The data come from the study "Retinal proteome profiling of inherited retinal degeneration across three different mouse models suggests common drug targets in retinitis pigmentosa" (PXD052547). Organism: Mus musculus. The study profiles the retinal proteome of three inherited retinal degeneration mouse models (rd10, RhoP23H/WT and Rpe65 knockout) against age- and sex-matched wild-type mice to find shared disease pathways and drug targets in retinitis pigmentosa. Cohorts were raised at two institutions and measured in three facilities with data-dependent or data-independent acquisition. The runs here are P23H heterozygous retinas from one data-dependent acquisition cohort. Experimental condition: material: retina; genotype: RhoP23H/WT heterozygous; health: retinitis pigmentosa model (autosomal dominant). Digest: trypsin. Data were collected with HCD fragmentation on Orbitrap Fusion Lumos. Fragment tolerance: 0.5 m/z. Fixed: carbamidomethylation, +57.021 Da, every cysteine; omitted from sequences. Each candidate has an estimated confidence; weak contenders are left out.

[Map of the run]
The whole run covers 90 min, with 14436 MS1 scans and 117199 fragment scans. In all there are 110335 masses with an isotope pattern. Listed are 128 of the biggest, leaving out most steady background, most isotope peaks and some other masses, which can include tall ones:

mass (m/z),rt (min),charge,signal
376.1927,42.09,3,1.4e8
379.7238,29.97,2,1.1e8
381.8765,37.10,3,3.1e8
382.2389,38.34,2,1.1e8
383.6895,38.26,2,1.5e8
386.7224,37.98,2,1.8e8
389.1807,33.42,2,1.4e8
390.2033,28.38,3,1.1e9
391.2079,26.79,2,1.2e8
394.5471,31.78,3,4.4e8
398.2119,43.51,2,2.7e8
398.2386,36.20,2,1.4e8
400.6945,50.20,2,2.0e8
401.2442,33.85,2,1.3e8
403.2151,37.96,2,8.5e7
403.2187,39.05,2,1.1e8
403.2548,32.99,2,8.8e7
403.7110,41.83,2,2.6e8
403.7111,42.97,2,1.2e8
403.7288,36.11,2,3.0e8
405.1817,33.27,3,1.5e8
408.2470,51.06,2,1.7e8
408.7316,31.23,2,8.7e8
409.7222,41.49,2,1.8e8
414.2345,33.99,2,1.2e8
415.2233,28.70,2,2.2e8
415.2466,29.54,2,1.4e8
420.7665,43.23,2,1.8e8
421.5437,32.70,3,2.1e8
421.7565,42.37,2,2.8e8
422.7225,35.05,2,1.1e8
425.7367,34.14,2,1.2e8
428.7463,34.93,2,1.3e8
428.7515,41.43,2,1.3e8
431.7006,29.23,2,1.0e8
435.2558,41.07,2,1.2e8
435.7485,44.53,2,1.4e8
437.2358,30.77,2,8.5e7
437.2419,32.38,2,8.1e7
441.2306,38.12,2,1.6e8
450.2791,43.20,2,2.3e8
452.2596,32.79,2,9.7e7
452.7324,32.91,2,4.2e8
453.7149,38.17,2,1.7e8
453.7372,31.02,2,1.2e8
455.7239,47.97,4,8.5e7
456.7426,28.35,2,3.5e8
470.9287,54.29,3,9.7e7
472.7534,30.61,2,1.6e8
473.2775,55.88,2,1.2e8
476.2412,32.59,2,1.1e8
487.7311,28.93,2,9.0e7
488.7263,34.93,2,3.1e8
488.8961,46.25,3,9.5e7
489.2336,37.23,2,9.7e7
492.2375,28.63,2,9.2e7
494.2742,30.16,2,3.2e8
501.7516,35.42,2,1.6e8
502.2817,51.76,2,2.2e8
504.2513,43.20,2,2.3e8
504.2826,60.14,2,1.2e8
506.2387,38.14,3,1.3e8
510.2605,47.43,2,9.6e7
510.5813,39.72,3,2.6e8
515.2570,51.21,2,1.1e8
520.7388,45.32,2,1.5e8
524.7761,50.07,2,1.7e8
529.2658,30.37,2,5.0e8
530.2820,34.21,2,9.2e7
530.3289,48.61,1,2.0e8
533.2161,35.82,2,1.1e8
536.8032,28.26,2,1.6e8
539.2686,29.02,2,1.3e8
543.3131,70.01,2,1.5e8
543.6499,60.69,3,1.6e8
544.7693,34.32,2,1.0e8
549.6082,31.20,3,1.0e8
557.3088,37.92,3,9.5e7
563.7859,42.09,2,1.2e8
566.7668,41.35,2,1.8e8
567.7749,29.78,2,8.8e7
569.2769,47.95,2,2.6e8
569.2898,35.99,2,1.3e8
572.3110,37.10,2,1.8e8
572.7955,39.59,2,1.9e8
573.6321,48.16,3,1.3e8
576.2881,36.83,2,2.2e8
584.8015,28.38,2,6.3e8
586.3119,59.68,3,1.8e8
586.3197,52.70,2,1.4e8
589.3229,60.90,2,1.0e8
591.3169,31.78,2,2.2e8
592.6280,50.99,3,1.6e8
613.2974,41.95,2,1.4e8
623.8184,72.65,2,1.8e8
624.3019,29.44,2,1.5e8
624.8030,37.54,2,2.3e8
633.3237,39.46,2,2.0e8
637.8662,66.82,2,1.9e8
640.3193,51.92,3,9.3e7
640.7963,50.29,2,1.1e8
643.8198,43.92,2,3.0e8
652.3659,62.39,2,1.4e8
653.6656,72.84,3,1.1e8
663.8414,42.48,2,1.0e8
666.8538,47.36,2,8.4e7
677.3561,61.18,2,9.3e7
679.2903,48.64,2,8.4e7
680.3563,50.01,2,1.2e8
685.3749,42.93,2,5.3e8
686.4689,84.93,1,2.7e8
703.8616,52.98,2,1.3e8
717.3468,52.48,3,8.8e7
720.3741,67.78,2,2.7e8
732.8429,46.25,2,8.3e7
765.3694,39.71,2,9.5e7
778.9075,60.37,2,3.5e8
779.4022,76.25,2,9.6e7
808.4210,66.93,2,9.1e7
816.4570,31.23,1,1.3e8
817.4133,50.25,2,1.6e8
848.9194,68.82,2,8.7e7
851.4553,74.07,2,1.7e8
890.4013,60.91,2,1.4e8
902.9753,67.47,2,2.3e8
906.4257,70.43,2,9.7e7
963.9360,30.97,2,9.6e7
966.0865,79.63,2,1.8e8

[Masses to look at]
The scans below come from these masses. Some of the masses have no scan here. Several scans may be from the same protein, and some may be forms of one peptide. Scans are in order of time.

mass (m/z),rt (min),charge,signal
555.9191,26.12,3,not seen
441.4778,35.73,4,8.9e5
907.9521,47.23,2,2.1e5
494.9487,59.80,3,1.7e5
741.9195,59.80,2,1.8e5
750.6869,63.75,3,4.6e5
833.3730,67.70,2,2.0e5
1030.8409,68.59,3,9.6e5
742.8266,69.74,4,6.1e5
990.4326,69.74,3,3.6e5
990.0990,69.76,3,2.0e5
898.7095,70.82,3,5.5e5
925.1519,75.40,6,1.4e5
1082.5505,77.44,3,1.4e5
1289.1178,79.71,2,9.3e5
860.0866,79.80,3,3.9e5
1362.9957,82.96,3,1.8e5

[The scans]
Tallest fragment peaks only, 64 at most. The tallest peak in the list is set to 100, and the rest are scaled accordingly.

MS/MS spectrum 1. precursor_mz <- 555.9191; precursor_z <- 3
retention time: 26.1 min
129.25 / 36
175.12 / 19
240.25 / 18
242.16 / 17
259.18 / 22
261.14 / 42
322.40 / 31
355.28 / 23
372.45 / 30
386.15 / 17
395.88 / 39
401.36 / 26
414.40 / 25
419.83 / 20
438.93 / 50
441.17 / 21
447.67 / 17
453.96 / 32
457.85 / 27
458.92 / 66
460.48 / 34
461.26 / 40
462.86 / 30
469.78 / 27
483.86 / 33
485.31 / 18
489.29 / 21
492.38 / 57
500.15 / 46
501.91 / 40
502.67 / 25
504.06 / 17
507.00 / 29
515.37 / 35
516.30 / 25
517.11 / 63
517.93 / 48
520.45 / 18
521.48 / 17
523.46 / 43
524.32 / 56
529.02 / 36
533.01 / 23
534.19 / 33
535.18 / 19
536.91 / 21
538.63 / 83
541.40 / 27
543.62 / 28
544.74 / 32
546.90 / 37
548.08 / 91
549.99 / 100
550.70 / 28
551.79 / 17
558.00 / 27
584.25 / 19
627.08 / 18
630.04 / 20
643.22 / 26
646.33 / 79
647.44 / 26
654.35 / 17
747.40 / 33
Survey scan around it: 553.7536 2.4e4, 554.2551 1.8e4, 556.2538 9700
Peptide matches:
1. KQEEQM[+15.9949]ETEQQNK: 99%
Assignments: 129.25 = b2 2+; 259.18 = y4 2+; 261.14 = y2; 322.40 = b5 2+; 386.15 = b3; 395.88 = b6 2+; 438.93 = y7 2+; 460.48 = b7 2+; 515.37 = b4; 549.99 = parent-H2O 3+; 643.22 = b5; 646.33 = y5; 647.44 = y5 13C; 747.40 = y6

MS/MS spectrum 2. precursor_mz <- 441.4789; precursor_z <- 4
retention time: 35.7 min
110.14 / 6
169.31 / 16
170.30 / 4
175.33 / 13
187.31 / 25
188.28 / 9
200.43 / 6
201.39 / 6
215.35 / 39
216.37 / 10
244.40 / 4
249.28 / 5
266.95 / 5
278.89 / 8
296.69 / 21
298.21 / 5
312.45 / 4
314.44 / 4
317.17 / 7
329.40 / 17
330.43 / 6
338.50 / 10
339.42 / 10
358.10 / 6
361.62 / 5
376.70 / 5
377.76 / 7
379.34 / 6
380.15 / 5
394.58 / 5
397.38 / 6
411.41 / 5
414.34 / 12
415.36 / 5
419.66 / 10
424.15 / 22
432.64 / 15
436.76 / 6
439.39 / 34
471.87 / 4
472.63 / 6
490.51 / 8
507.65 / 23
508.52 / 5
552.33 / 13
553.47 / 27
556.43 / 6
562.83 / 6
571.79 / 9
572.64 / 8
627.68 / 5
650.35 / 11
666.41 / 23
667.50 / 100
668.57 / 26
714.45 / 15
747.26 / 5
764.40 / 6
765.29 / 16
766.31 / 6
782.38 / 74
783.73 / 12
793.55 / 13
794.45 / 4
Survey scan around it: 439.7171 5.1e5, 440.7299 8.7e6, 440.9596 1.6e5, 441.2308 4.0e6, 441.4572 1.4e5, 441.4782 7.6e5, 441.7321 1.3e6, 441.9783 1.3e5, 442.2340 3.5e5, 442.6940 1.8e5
Peptide matches:
1. LSQTTESLRNTTQQR: 90%
Assignments: 175.33 = y1; 439.39 = y11-H2O 3+; 552.33 = y9 2+; 667.50 = y11 2+; 782.38 = y13 2+

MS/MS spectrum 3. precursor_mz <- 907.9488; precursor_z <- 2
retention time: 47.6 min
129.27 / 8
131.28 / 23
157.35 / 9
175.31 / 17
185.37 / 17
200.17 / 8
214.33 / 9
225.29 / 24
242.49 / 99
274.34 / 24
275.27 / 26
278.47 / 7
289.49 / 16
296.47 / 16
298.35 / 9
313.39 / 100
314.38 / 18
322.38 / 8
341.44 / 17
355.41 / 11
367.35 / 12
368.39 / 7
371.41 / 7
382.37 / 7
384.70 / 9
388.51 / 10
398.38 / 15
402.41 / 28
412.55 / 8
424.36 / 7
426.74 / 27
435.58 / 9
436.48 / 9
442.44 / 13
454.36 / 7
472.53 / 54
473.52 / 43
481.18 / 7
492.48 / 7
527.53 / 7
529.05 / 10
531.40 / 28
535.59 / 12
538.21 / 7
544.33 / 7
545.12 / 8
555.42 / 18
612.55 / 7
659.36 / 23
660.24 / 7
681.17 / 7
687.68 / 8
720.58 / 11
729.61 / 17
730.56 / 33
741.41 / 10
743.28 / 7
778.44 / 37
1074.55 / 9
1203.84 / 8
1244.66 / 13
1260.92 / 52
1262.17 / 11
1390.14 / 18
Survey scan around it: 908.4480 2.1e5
Peptide matches:
1. LQALEGENTEAQELNR: 99%
Assignments: 157.35 = y1-H2O; 175.31 = y1; 214.33 = a2; 225.29 = b2-NH3; 242.49 = b2; 289.49 = y2; 296.47 = b3-NH3; 313.39 = b3; 398.38 = a4; 402.41 = y3; 481.18 = y8 2+; 527.53 = a5; 529.05 = y9-H2O 2+; 531.40 = y4; 555.42 = b5; 612.55 = b6; 659.36 = y5; 660.24 = y5 13C; 730.56 = y6; 741.41 = b7; 1074.55 = y9; 1203.84 = y10; 1260.92 = y11

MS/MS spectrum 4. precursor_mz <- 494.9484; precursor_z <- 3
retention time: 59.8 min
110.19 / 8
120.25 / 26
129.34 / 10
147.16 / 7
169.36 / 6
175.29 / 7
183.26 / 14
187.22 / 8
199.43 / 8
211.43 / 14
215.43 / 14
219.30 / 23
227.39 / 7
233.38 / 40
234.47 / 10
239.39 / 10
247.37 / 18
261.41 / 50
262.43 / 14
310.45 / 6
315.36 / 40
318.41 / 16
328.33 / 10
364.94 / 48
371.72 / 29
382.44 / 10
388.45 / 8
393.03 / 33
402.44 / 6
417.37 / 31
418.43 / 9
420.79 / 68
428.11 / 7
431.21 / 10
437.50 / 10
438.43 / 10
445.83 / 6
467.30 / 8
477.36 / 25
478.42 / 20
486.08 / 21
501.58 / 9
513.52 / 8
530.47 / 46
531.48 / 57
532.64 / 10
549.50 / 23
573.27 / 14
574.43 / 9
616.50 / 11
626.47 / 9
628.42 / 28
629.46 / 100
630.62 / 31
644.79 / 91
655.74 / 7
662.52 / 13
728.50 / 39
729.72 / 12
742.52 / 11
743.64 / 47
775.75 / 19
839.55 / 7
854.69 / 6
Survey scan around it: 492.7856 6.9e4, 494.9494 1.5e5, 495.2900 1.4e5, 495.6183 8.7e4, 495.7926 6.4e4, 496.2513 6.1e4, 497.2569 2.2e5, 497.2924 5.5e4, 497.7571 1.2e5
Peptide matches:
1. HTYEIPLVLVGNK: 99%
Assignments: 110.19 = imm(H); 120.25 = b2 2+; 129.34 = y1-H2O; 147.16 = y1; 211.43 = a2; 239.39 = b2; 261.41 = y2; 315.36 = y6 2+; 318.41 = y3; 402.44 = b3; 417.37 = y4; 418.43 = y4 13C; 428.11 = b7 2+; 530.47 = y5; 531.48 = b4; 532.64 = b4 13C; 616.50 = a5; 626.47 = b5-H2O; 629.46 = y6; 630.62 = y6 13C; 742.52 = y7; 839.55 = y8; 854.69 = b7

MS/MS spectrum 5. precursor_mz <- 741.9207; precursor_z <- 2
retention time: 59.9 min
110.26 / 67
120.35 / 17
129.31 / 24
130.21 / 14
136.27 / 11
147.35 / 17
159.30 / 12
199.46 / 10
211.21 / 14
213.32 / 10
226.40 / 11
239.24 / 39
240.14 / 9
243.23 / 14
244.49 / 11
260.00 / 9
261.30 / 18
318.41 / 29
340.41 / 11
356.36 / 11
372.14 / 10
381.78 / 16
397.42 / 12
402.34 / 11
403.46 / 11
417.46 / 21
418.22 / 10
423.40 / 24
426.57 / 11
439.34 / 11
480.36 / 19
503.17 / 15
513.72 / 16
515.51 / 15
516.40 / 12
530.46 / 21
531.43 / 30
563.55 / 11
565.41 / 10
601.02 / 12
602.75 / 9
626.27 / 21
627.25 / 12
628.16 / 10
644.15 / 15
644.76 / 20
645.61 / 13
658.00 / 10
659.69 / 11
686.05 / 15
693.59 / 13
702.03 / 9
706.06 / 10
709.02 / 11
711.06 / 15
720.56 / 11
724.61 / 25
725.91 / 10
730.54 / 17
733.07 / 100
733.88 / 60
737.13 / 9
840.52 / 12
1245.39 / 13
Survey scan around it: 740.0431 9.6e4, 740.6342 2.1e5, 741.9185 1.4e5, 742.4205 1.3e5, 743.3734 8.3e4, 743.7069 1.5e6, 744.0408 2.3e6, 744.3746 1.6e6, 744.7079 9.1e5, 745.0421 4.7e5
Same neutral mass as scan 4, in a different charge state and at about the same time. The peaks in common include that scan's b2, b3, b4, y1, y2, y3, y4 and y5.
Peptide matches:
1. HTYEIPLVLVGNK: 99%
Assignments: 129.31 = y1-H2O; 136.27 = imm(Y); 147.35 = y1; 239.24 = b2; 261.30 = y2; 318.41 = y3; 372.14 = y7 2+; 402.34 = b3; 417.46 = y4; 530.46 = y5; 531.43 = b4; 733.07 = parent-H2O 2+

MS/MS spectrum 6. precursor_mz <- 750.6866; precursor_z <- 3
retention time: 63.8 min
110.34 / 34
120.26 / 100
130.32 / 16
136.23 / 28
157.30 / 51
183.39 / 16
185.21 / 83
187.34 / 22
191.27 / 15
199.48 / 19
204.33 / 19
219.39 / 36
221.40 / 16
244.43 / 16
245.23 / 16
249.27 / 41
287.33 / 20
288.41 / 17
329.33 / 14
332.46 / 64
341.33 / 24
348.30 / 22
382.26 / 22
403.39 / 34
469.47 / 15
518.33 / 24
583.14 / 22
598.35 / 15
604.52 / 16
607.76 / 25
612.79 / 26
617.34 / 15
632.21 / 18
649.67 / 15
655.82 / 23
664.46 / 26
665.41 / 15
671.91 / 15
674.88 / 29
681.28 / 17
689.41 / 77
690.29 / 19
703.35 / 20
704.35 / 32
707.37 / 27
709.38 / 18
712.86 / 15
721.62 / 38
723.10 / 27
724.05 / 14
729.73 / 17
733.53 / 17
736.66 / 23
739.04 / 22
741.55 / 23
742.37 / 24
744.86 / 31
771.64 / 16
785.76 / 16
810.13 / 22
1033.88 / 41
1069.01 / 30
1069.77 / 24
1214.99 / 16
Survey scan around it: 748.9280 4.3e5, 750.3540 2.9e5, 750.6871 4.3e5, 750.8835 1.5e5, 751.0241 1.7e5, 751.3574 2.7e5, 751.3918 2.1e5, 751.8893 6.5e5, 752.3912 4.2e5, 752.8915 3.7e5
Peptide matches:
1. LAFAYLEDLHSEFDEQHGK picked at isotope +1: 60%
Assignments: 110.34 = imm(H); 120.26 = imm(F); 136.23 = imm(Y); 157.30 = a2; 185.21 = b2; 204.33 = y2; 332.46 = b3; 341.33 = y3; 403.39 = b4; 469.47 = y4; 598.35 = y5; 607.76 = y10 2+; 689.41 = y17 3+; 721.62 = y12 2+

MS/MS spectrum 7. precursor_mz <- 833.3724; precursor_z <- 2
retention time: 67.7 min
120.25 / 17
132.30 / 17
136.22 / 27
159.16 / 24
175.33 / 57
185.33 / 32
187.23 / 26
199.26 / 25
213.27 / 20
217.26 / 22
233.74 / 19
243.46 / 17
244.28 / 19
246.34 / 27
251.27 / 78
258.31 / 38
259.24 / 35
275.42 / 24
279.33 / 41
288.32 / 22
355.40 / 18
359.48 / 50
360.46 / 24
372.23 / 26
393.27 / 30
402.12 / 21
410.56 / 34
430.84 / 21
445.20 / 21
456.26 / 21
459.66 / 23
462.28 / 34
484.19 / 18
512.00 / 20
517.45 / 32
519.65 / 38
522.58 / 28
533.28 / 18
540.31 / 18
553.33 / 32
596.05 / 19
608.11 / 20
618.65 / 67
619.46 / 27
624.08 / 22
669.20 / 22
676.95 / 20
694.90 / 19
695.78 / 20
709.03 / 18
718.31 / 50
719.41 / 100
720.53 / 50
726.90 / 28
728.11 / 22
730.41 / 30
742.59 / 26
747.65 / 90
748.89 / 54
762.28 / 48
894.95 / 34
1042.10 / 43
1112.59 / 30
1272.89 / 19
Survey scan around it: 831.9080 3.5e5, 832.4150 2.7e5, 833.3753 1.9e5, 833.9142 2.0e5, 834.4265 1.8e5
Peptide matches:
1. DYNCAFFETSAALR picked at isotope +1: 99%
Assignments: 120.25 = imm(F); 136.22 = imm(Y); 175.33 = y1; 251.27 = a2; 279.33 = b2; 288.32 = y2; 359.48 = y3; 393.27 = b3; 517.45 = y5; 553.33 = b4; 618.65 = y6; 619.46 = y6 13C; 747.65 = y7; 894.95 = y8; 1112.59 = y10; 1272.89 = y11

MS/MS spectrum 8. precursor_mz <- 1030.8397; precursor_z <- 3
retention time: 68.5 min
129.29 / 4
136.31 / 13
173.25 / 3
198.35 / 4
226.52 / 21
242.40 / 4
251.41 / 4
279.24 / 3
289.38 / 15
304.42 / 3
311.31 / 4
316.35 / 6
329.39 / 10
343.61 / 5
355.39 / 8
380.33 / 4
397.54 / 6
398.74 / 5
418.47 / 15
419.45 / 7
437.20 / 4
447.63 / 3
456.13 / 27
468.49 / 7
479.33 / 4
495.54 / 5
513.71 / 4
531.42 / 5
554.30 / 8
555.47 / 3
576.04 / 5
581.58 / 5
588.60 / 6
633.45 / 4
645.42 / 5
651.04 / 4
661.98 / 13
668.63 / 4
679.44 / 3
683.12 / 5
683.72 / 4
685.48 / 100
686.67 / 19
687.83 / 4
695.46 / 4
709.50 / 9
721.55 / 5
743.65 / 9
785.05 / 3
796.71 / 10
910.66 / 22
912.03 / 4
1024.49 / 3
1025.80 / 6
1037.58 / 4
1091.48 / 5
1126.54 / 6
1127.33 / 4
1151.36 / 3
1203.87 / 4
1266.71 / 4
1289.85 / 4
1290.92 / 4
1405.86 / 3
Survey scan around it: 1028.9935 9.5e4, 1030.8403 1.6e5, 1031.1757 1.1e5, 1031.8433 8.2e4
Peptide matches:
1. KAEPQELLQLDGYTVDYTDPQPGLEGGR picked at isotope +1: 85%
Assignments: 136.31 = imm(Y); 289.38 = y3; 311.31 = b3-H2O; 329.39 = b3; 418.47 = y4; 531.42 = y5; 576.04 = b10 2+; 588.60 = y6; 661.98 = b12 2+; 683.72 = b6; 685.48 = y7; 686.67 = y7 13C; 743.65 = b13 2+ or y14-H2O 2+; 796.71 = b7; 910.66 = y9; 1025.80 = y10; 1289.85 = y12; 1290.92 = y12 13C

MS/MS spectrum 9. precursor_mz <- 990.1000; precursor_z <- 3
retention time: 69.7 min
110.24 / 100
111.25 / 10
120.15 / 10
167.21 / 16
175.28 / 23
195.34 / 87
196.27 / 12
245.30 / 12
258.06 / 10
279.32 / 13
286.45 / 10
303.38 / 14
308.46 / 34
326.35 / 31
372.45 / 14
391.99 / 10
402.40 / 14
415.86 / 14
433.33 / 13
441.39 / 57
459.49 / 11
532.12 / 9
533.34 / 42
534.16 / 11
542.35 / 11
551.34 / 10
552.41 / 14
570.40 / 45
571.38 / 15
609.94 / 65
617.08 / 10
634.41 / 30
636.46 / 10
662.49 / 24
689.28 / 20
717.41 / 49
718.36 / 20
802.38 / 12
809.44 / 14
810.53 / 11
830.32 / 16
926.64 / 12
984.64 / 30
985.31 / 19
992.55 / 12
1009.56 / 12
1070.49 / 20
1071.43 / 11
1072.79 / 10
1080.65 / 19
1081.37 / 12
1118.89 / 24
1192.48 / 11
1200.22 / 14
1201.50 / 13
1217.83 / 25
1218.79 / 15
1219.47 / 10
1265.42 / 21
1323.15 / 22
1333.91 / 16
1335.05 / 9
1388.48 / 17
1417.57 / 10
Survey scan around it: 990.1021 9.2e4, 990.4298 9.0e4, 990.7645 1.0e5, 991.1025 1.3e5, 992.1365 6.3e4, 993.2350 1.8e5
Peptide matches:
1. HGMDEFISSNPCNFDHASLFEMVQR: 99%
Assignments: 110.24 = imm(H); 120.15 = imm(F); 167.21 = a2; 175.28 = y1; 195.34 = b2; 303.38 = y2; 326.35 = b3; 402.40 = y3; 415.86 = b7 2+; 441.39 = b4; 459.49 = b8 2+; 533.34 = y4; 534.16 = y4 13C; 542.35 = a5; 552.41 = b5-H2O; 570.40 = b5; 571.38 = b5 13C; 662.49 = y5; 717.41 = b6; 718.36 = b6 13C; 809.44 = y6; 1009.56 = y8; 1080.65 = y9 or b19 2+; 1200.22 = y20 2+; 1217.83 = y10; 1333.91 = b23 2+

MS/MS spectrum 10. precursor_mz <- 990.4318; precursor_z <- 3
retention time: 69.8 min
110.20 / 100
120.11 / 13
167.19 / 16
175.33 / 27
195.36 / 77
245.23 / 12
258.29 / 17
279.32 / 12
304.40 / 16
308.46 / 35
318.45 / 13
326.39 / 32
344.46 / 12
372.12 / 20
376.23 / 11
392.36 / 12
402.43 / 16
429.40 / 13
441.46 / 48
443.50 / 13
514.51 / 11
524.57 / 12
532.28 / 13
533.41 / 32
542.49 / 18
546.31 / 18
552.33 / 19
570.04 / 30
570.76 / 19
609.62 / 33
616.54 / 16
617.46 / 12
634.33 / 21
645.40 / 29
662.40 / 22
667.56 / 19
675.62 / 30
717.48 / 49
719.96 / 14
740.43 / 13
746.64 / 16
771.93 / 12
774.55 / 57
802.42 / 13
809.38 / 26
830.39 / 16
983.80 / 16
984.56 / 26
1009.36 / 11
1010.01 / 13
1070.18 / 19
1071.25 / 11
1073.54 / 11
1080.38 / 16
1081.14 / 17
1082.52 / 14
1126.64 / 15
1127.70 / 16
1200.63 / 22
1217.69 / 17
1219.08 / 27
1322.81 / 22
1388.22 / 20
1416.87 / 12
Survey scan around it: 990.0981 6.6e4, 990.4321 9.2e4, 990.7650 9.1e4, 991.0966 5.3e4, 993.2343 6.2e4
Peptide matches:
1. HGMDEFISSNPCN[+0.9840]FDHASLFEMVQR: 45%
2. HGMDEFISSNPCNFDHASLFEMVQR picked at isotope +1: 40%
3. HGMDEFISSN[+0.9840]PCNFDHASLFEMVQR: 10%
Assignments for the first candidate: 110.20 = imm(H); 120.11 = imm(F); 167.19 = a2; 175.33 = y1; 195.36 = b2; 326.39 = b3; 402.43 = y3; 441.46 = b4; 533.41 = y4; 552.33 = b5-H2O; 609.62 = y10 2+; 645.40 = y5-NH3; 662.40 = y5; 717.48 = b6; 740.43 = y12 2+; 809.38 = y6; 830.39 = b7; 983.80 = y16 2+; 1081.14 = b19 2+; 1200.63 = y20 2+ or y10-NH3; 1217.69 = y10; 1219.08 = b21 2+; 1322.81 = y22 2+; 1388.22 = y23 2+; 1416.87 = y24 2+

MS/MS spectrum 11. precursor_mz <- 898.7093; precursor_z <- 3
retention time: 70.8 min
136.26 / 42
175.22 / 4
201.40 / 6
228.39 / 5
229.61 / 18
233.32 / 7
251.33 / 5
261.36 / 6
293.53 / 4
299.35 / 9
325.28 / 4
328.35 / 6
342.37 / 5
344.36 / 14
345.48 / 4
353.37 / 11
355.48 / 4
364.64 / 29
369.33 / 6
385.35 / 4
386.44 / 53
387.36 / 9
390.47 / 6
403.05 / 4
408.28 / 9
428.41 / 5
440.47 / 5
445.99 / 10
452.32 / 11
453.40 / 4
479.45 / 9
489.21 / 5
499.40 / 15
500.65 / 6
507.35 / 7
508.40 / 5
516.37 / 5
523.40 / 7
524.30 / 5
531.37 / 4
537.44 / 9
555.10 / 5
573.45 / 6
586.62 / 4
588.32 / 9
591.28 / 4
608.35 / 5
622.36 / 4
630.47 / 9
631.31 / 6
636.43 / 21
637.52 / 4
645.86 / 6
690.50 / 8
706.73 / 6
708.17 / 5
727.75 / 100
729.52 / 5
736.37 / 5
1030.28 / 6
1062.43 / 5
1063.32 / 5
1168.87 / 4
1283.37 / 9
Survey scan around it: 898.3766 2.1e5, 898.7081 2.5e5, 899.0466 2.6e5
Peptide matches:
1. VEDYEPYPDDGMGYGDYPMLPNR picked at isotope +1: 60%
Assignments: 136.26 = imm(Y); 175.22 = y1; 201.40 = a2; 344.36 = b3; 364.64 = y6 2+; 369.33 = y3-NH3; 386.44 = y3; 387.36 = y3 13C; 445.99 = y7 2+; 479.45 = a4; 499.40 = y4; 507.35 = b4; 630.47 = y5; 636.43 = b5; 637.52 = b5 13C; 727.75 = y6

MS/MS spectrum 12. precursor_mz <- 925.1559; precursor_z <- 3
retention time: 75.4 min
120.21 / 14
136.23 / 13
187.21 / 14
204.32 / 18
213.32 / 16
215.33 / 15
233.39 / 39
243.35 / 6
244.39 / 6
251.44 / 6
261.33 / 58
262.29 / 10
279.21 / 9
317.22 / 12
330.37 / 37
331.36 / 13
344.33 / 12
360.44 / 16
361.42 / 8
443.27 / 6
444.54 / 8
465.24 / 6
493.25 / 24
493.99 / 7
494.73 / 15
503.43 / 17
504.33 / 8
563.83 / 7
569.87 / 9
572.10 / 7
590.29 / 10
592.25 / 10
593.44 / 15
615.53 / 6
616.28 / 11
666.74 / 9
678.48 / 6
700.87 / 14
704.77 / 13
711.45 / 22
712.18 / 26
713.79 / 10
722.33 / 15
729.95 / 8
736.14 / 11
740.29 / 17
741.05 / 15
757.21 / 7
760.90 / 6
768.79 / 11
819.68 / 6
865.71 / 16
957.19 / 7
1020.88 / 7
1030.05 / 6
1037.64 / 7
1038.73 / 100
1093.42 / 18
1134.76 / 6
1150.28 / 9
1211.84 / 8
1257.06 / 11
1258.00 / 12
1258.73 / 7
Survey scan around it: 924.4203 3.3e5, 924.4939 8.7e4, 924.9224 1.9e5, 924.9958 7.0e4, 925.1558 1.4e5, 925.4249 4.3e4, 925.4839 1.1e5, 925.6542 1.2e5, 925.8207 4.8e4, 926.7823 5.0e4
Peptide matches: no confident match

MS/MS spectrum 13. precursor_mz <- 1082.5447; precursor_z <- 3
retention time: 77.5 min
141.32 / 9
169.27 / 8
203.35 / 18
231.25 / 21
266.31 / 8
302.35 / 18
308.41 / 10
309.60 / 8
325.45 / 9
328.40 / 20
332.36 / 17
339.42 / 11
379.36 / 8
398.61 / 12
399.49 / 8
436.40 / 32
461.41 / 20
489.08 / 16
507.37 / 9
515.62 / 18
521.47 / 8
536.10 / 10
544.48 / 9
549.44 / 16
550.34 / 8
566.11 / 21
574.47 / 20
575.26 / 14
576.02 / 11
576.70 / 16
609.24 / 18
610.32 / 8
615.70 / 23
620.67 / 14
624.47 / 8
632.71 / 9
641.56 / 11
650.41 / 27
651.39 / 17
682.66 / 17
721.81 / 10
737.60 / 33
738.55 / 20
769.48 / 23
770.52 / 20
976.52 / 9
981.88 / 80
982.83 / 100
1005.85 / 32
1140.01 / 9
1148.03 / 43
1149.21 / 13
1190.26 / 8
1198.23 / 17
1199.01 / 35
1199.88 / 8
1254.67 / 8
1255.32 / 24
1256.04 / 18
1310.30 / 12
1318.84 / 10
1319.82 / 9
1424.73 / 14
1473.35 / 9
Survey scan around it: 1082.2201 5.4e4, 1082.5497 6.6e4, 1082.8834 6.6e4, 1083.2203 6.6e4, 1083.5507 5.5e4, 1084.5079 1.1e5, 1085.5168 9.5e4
Peptide matches:
1. VMAPPLQ[+0.9840]ITPQTATVAFDNVHFEYIEGQK: 45%
2. VMAPPLQITPQTATVAFDN[+0.9840]VHFEYIEGQK: 15%
3. VMAPPLQITPQ[+0.9840]TATVAFDNVHFEYIEGQK: 5%
These differ only in where the modification sits.
Assignments for the first candidate: 203.35 = a2; 231.25 = b2; 302.35 = b3; 332.36 = y3; 461.41 = y4; 507.37 = y8 2+; 574.47 = y5; 682.66 = y11 2+; 737.60 = y6; 1005.85 = y27 3+; 1148.03 = y20 2+; 1198.23 = y21 2+; 1254.67 = y22 2+; 1310.30 = y23-H2O 2+

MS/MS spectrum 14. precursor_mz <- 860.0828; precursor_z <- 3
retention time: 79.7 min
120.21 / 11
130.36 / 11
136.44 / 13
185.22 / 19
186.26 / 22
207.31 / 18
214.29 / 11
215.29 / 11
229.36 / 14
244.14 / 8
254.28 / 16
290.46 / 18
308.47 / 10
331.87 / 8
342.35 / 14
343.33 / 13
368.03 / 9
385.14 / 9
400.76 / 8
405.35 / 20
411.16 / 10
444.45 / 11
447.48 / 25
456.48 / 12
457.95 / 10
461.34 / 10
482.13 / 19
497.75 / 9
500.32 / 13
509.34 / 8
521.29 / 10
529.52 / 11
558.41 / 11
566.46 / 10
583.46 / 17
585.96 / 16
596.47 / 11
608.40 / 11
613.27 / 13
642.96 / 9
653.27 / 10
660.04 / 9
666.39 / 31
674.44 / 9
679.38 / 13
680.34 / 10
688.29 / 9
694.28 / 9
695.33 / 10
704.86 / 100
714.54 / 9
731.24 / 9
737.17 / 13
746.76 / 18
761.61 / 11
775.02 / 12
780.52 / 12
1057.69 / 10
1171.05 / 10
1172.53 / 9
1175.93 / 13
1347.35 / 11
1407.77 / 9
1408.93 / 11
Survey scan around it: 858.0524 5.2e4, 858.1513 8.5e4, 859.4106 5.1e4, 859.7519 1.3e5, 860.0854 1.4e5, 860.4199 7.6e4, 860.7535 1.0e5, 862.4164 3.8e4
Peptide matches:
1. NVNTALNTTQIPSSIEDIFN[+0.9840]DDR: 70%
Assignments: 120.21 = imm(F); 186.26 = a2; 214.29 = b2; 290.46 = y2; 405.35 = y3; 500.32 = b5; 585.96 = b11 2+; 596.47 = b6-NH3; 613.27 = b6 or y10 2+; 704.86 = y12 2+; 761.61 = y13 2+; 780.52 = y6; 1057.69 = b10; 1408.93 = y12

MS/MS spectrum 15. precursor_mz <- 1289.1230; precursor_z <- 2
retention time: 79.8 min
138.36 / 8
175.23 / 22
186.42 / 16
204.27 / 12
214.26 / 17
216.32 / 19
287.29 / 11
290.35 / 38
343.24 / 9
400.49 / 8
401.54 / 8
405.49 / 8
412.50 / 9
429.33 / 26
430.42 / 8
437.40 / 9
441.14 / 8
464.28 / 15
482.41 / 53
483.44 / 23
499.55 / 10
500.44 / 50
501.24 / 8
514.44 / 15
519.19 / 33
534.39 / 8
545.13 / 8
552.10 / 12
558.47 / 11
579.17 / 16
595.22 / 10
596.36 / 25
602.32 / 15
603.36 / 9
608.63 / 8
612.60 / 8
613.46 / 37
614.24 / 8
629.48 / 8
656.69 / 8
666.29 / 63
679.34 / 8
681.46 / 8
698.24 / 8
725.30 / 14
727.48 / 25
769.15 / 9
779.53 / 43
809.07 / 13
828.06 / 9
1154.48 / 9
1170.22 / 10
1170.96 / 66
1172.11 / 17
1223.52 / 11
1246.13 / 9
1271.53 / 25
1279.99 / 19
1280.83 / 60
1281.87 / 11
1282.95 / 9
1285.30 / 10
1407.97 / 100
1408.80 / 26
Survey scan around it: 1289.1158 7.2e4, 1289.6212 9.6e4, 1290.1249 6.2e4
Peptide matches:
1. NVNTALNTTQIPSSIEDIFNDDR: 99%
Assignments: 175.23 = y1; 186.42 = a2; 214.26 = b2; 290.35 = y2; 405.49 = y3; 412.50 = b4-NH3; 429.33 = b4; 430.42 = b4 13C; 482.41 = b5-H2O; 500.44 = b5; 519.19 = y4; 596.36 = b6-NH3; 613.46 = b6; 666.29 = y5; 727.48 = b7; 779.53 = y6; 1170.96 = b11; 1172.11 = b11 13C; 1223.52 = y10 or y22-H2O 2+; 1407.97 = y12; 1408.80 = y12 13C

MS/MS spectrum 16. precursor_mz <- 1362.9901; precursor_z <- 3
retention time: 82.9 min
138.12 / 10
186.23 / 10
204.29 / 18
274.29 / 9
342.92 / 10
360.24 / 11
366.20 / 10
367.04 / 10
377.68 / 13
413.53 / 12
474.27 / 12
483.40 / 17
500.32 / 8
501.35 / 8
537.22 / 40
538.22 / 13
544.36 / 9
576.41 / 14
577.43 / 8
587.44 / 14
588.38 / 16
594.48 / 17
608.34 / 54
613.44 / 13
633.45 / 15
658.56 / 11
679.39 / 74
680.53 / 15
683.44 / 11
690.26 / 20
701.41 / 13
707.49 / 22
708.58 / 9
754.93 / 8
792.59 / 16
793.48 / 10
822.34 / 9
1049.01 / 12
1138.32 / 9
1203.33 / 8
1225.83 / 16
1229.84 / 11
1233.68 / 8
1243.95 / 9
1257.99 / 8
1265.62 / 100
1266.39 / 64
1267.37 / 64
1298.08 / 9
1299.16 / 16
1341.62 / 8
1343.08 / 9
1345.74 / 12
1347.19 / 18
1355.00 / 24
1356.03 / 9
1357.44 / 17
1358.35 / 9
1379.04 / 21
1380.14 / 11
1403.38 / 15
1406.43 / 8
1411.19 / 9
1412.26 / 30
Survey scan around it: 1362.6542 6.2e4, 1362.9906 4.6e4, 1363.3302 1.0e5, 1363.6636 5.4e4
Peptide matches:
1. AYSGSQIDILIDQGKDDEFLSNGQLLPDNFIAACTEK picked at isotope +1: 40%
2. AYSGSQIDILIDQGKDDEFLSN[+0.9840]GQLLPDNFIAACTEK: 25%
3. AYSGSQIDILIDQ[+0.9840]GKDDEFLSNGQLLPDNFIAACTEK: 10%
Assignments for the first candidate: 360.24 = y3-NH3; 537.22 = y4; 538.22 = y4 13C; 576.41 = b6-H2O; 594.48 = b6; 608.34 = y5; 633.45 = y11 2+; 679.39 = y6; 680.53 = y6 13C; 707.49 = b7; 708.58 = b7 13C; 792.59 = y7; 793.48 = y7 13C; 822.34 = b8; 1265.62 = y11; 1298.08 = b24 2+; 1341.62 = y24 2+; 1345.74 = b25-H2O 2+; 1355.00 = b25 2+; 1411.19 = b26 2+

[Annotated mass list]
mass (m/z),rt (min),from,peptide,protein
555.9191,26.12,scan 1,KQEEQM[+15.9949]ETEQQNK,Psip1
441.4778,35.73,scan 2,LSQTTESLRNTTQQR,Abcb7
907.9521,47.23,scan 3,LQALEGENTEAQELNR,Fyco1
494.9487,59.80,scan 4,HTYEIPLVLVGNK,Rit2
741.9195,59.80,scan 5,HTYEIPLVLVGNK,Rit2
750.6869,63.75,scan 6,LAFAYLEDLHSEFDEQHGK picked at isotope +1 (uncertain),"Sec22b, if the peptide is right"
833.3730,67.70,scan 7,DYNCAFFETSAALR picked at isotope +1,Rit2
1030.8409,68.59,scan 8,KAEPQELLQLDGYTVDYTDPQPGLEGGR picked at isotope +1,Cadps
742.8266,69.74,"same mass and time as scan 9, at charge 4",HGMDEFISSNPCNFDHASLFEMVQR,Cadps
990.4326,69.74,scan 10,HGMDEFISSNPCN[+0.9840]FDHASLFEMVQR (modification uncertain),Cadps
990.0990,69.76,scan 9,HGMDEFISSNPCNFDHASLFEMVQR,Cadps
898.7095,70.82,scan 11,VEDYEPYPDDGMGYGDYPMLPNR picked at isotope +1 (uncertain),"Ndufb8, if the peptide is right"
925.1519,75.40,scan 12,unlabelled,-
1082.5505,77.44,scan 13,VMAPPLQ[+0.9840]ITPQTATVAFDNVHFEYIEGQK (only a guess),"Abcb7, if the peptide is right"
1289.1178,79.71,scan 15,NVNTALNTTQIPSSIEDIFNDDR,Nae1
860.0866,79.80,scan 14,NVNTALNTTQIPSSIEDIFN[+0.9840]DDR (uncertain),"Nae1, if the peptide is right"
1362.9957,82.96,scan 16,AYSGSQIDILIDQGKDDEFLSNGQLLPDNFIAACTEK picked at isotope +1 (only a guess),"Esd, if the peptide is right"

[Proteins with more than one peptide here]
- Scans 4, 5 and 7: 2 peptides of GTP-binding protein Rit2 (Rit2, P70425). These scans cover residues 122-134 and 154-167 of its 217 residues.
- Scans 8, 9 and 10: 2 peptides of Calcium-dependent secretion activator 1 (Cadps, Q80TJ1). These scans cover residues 561-588 and 665-689 of its 1355 residues.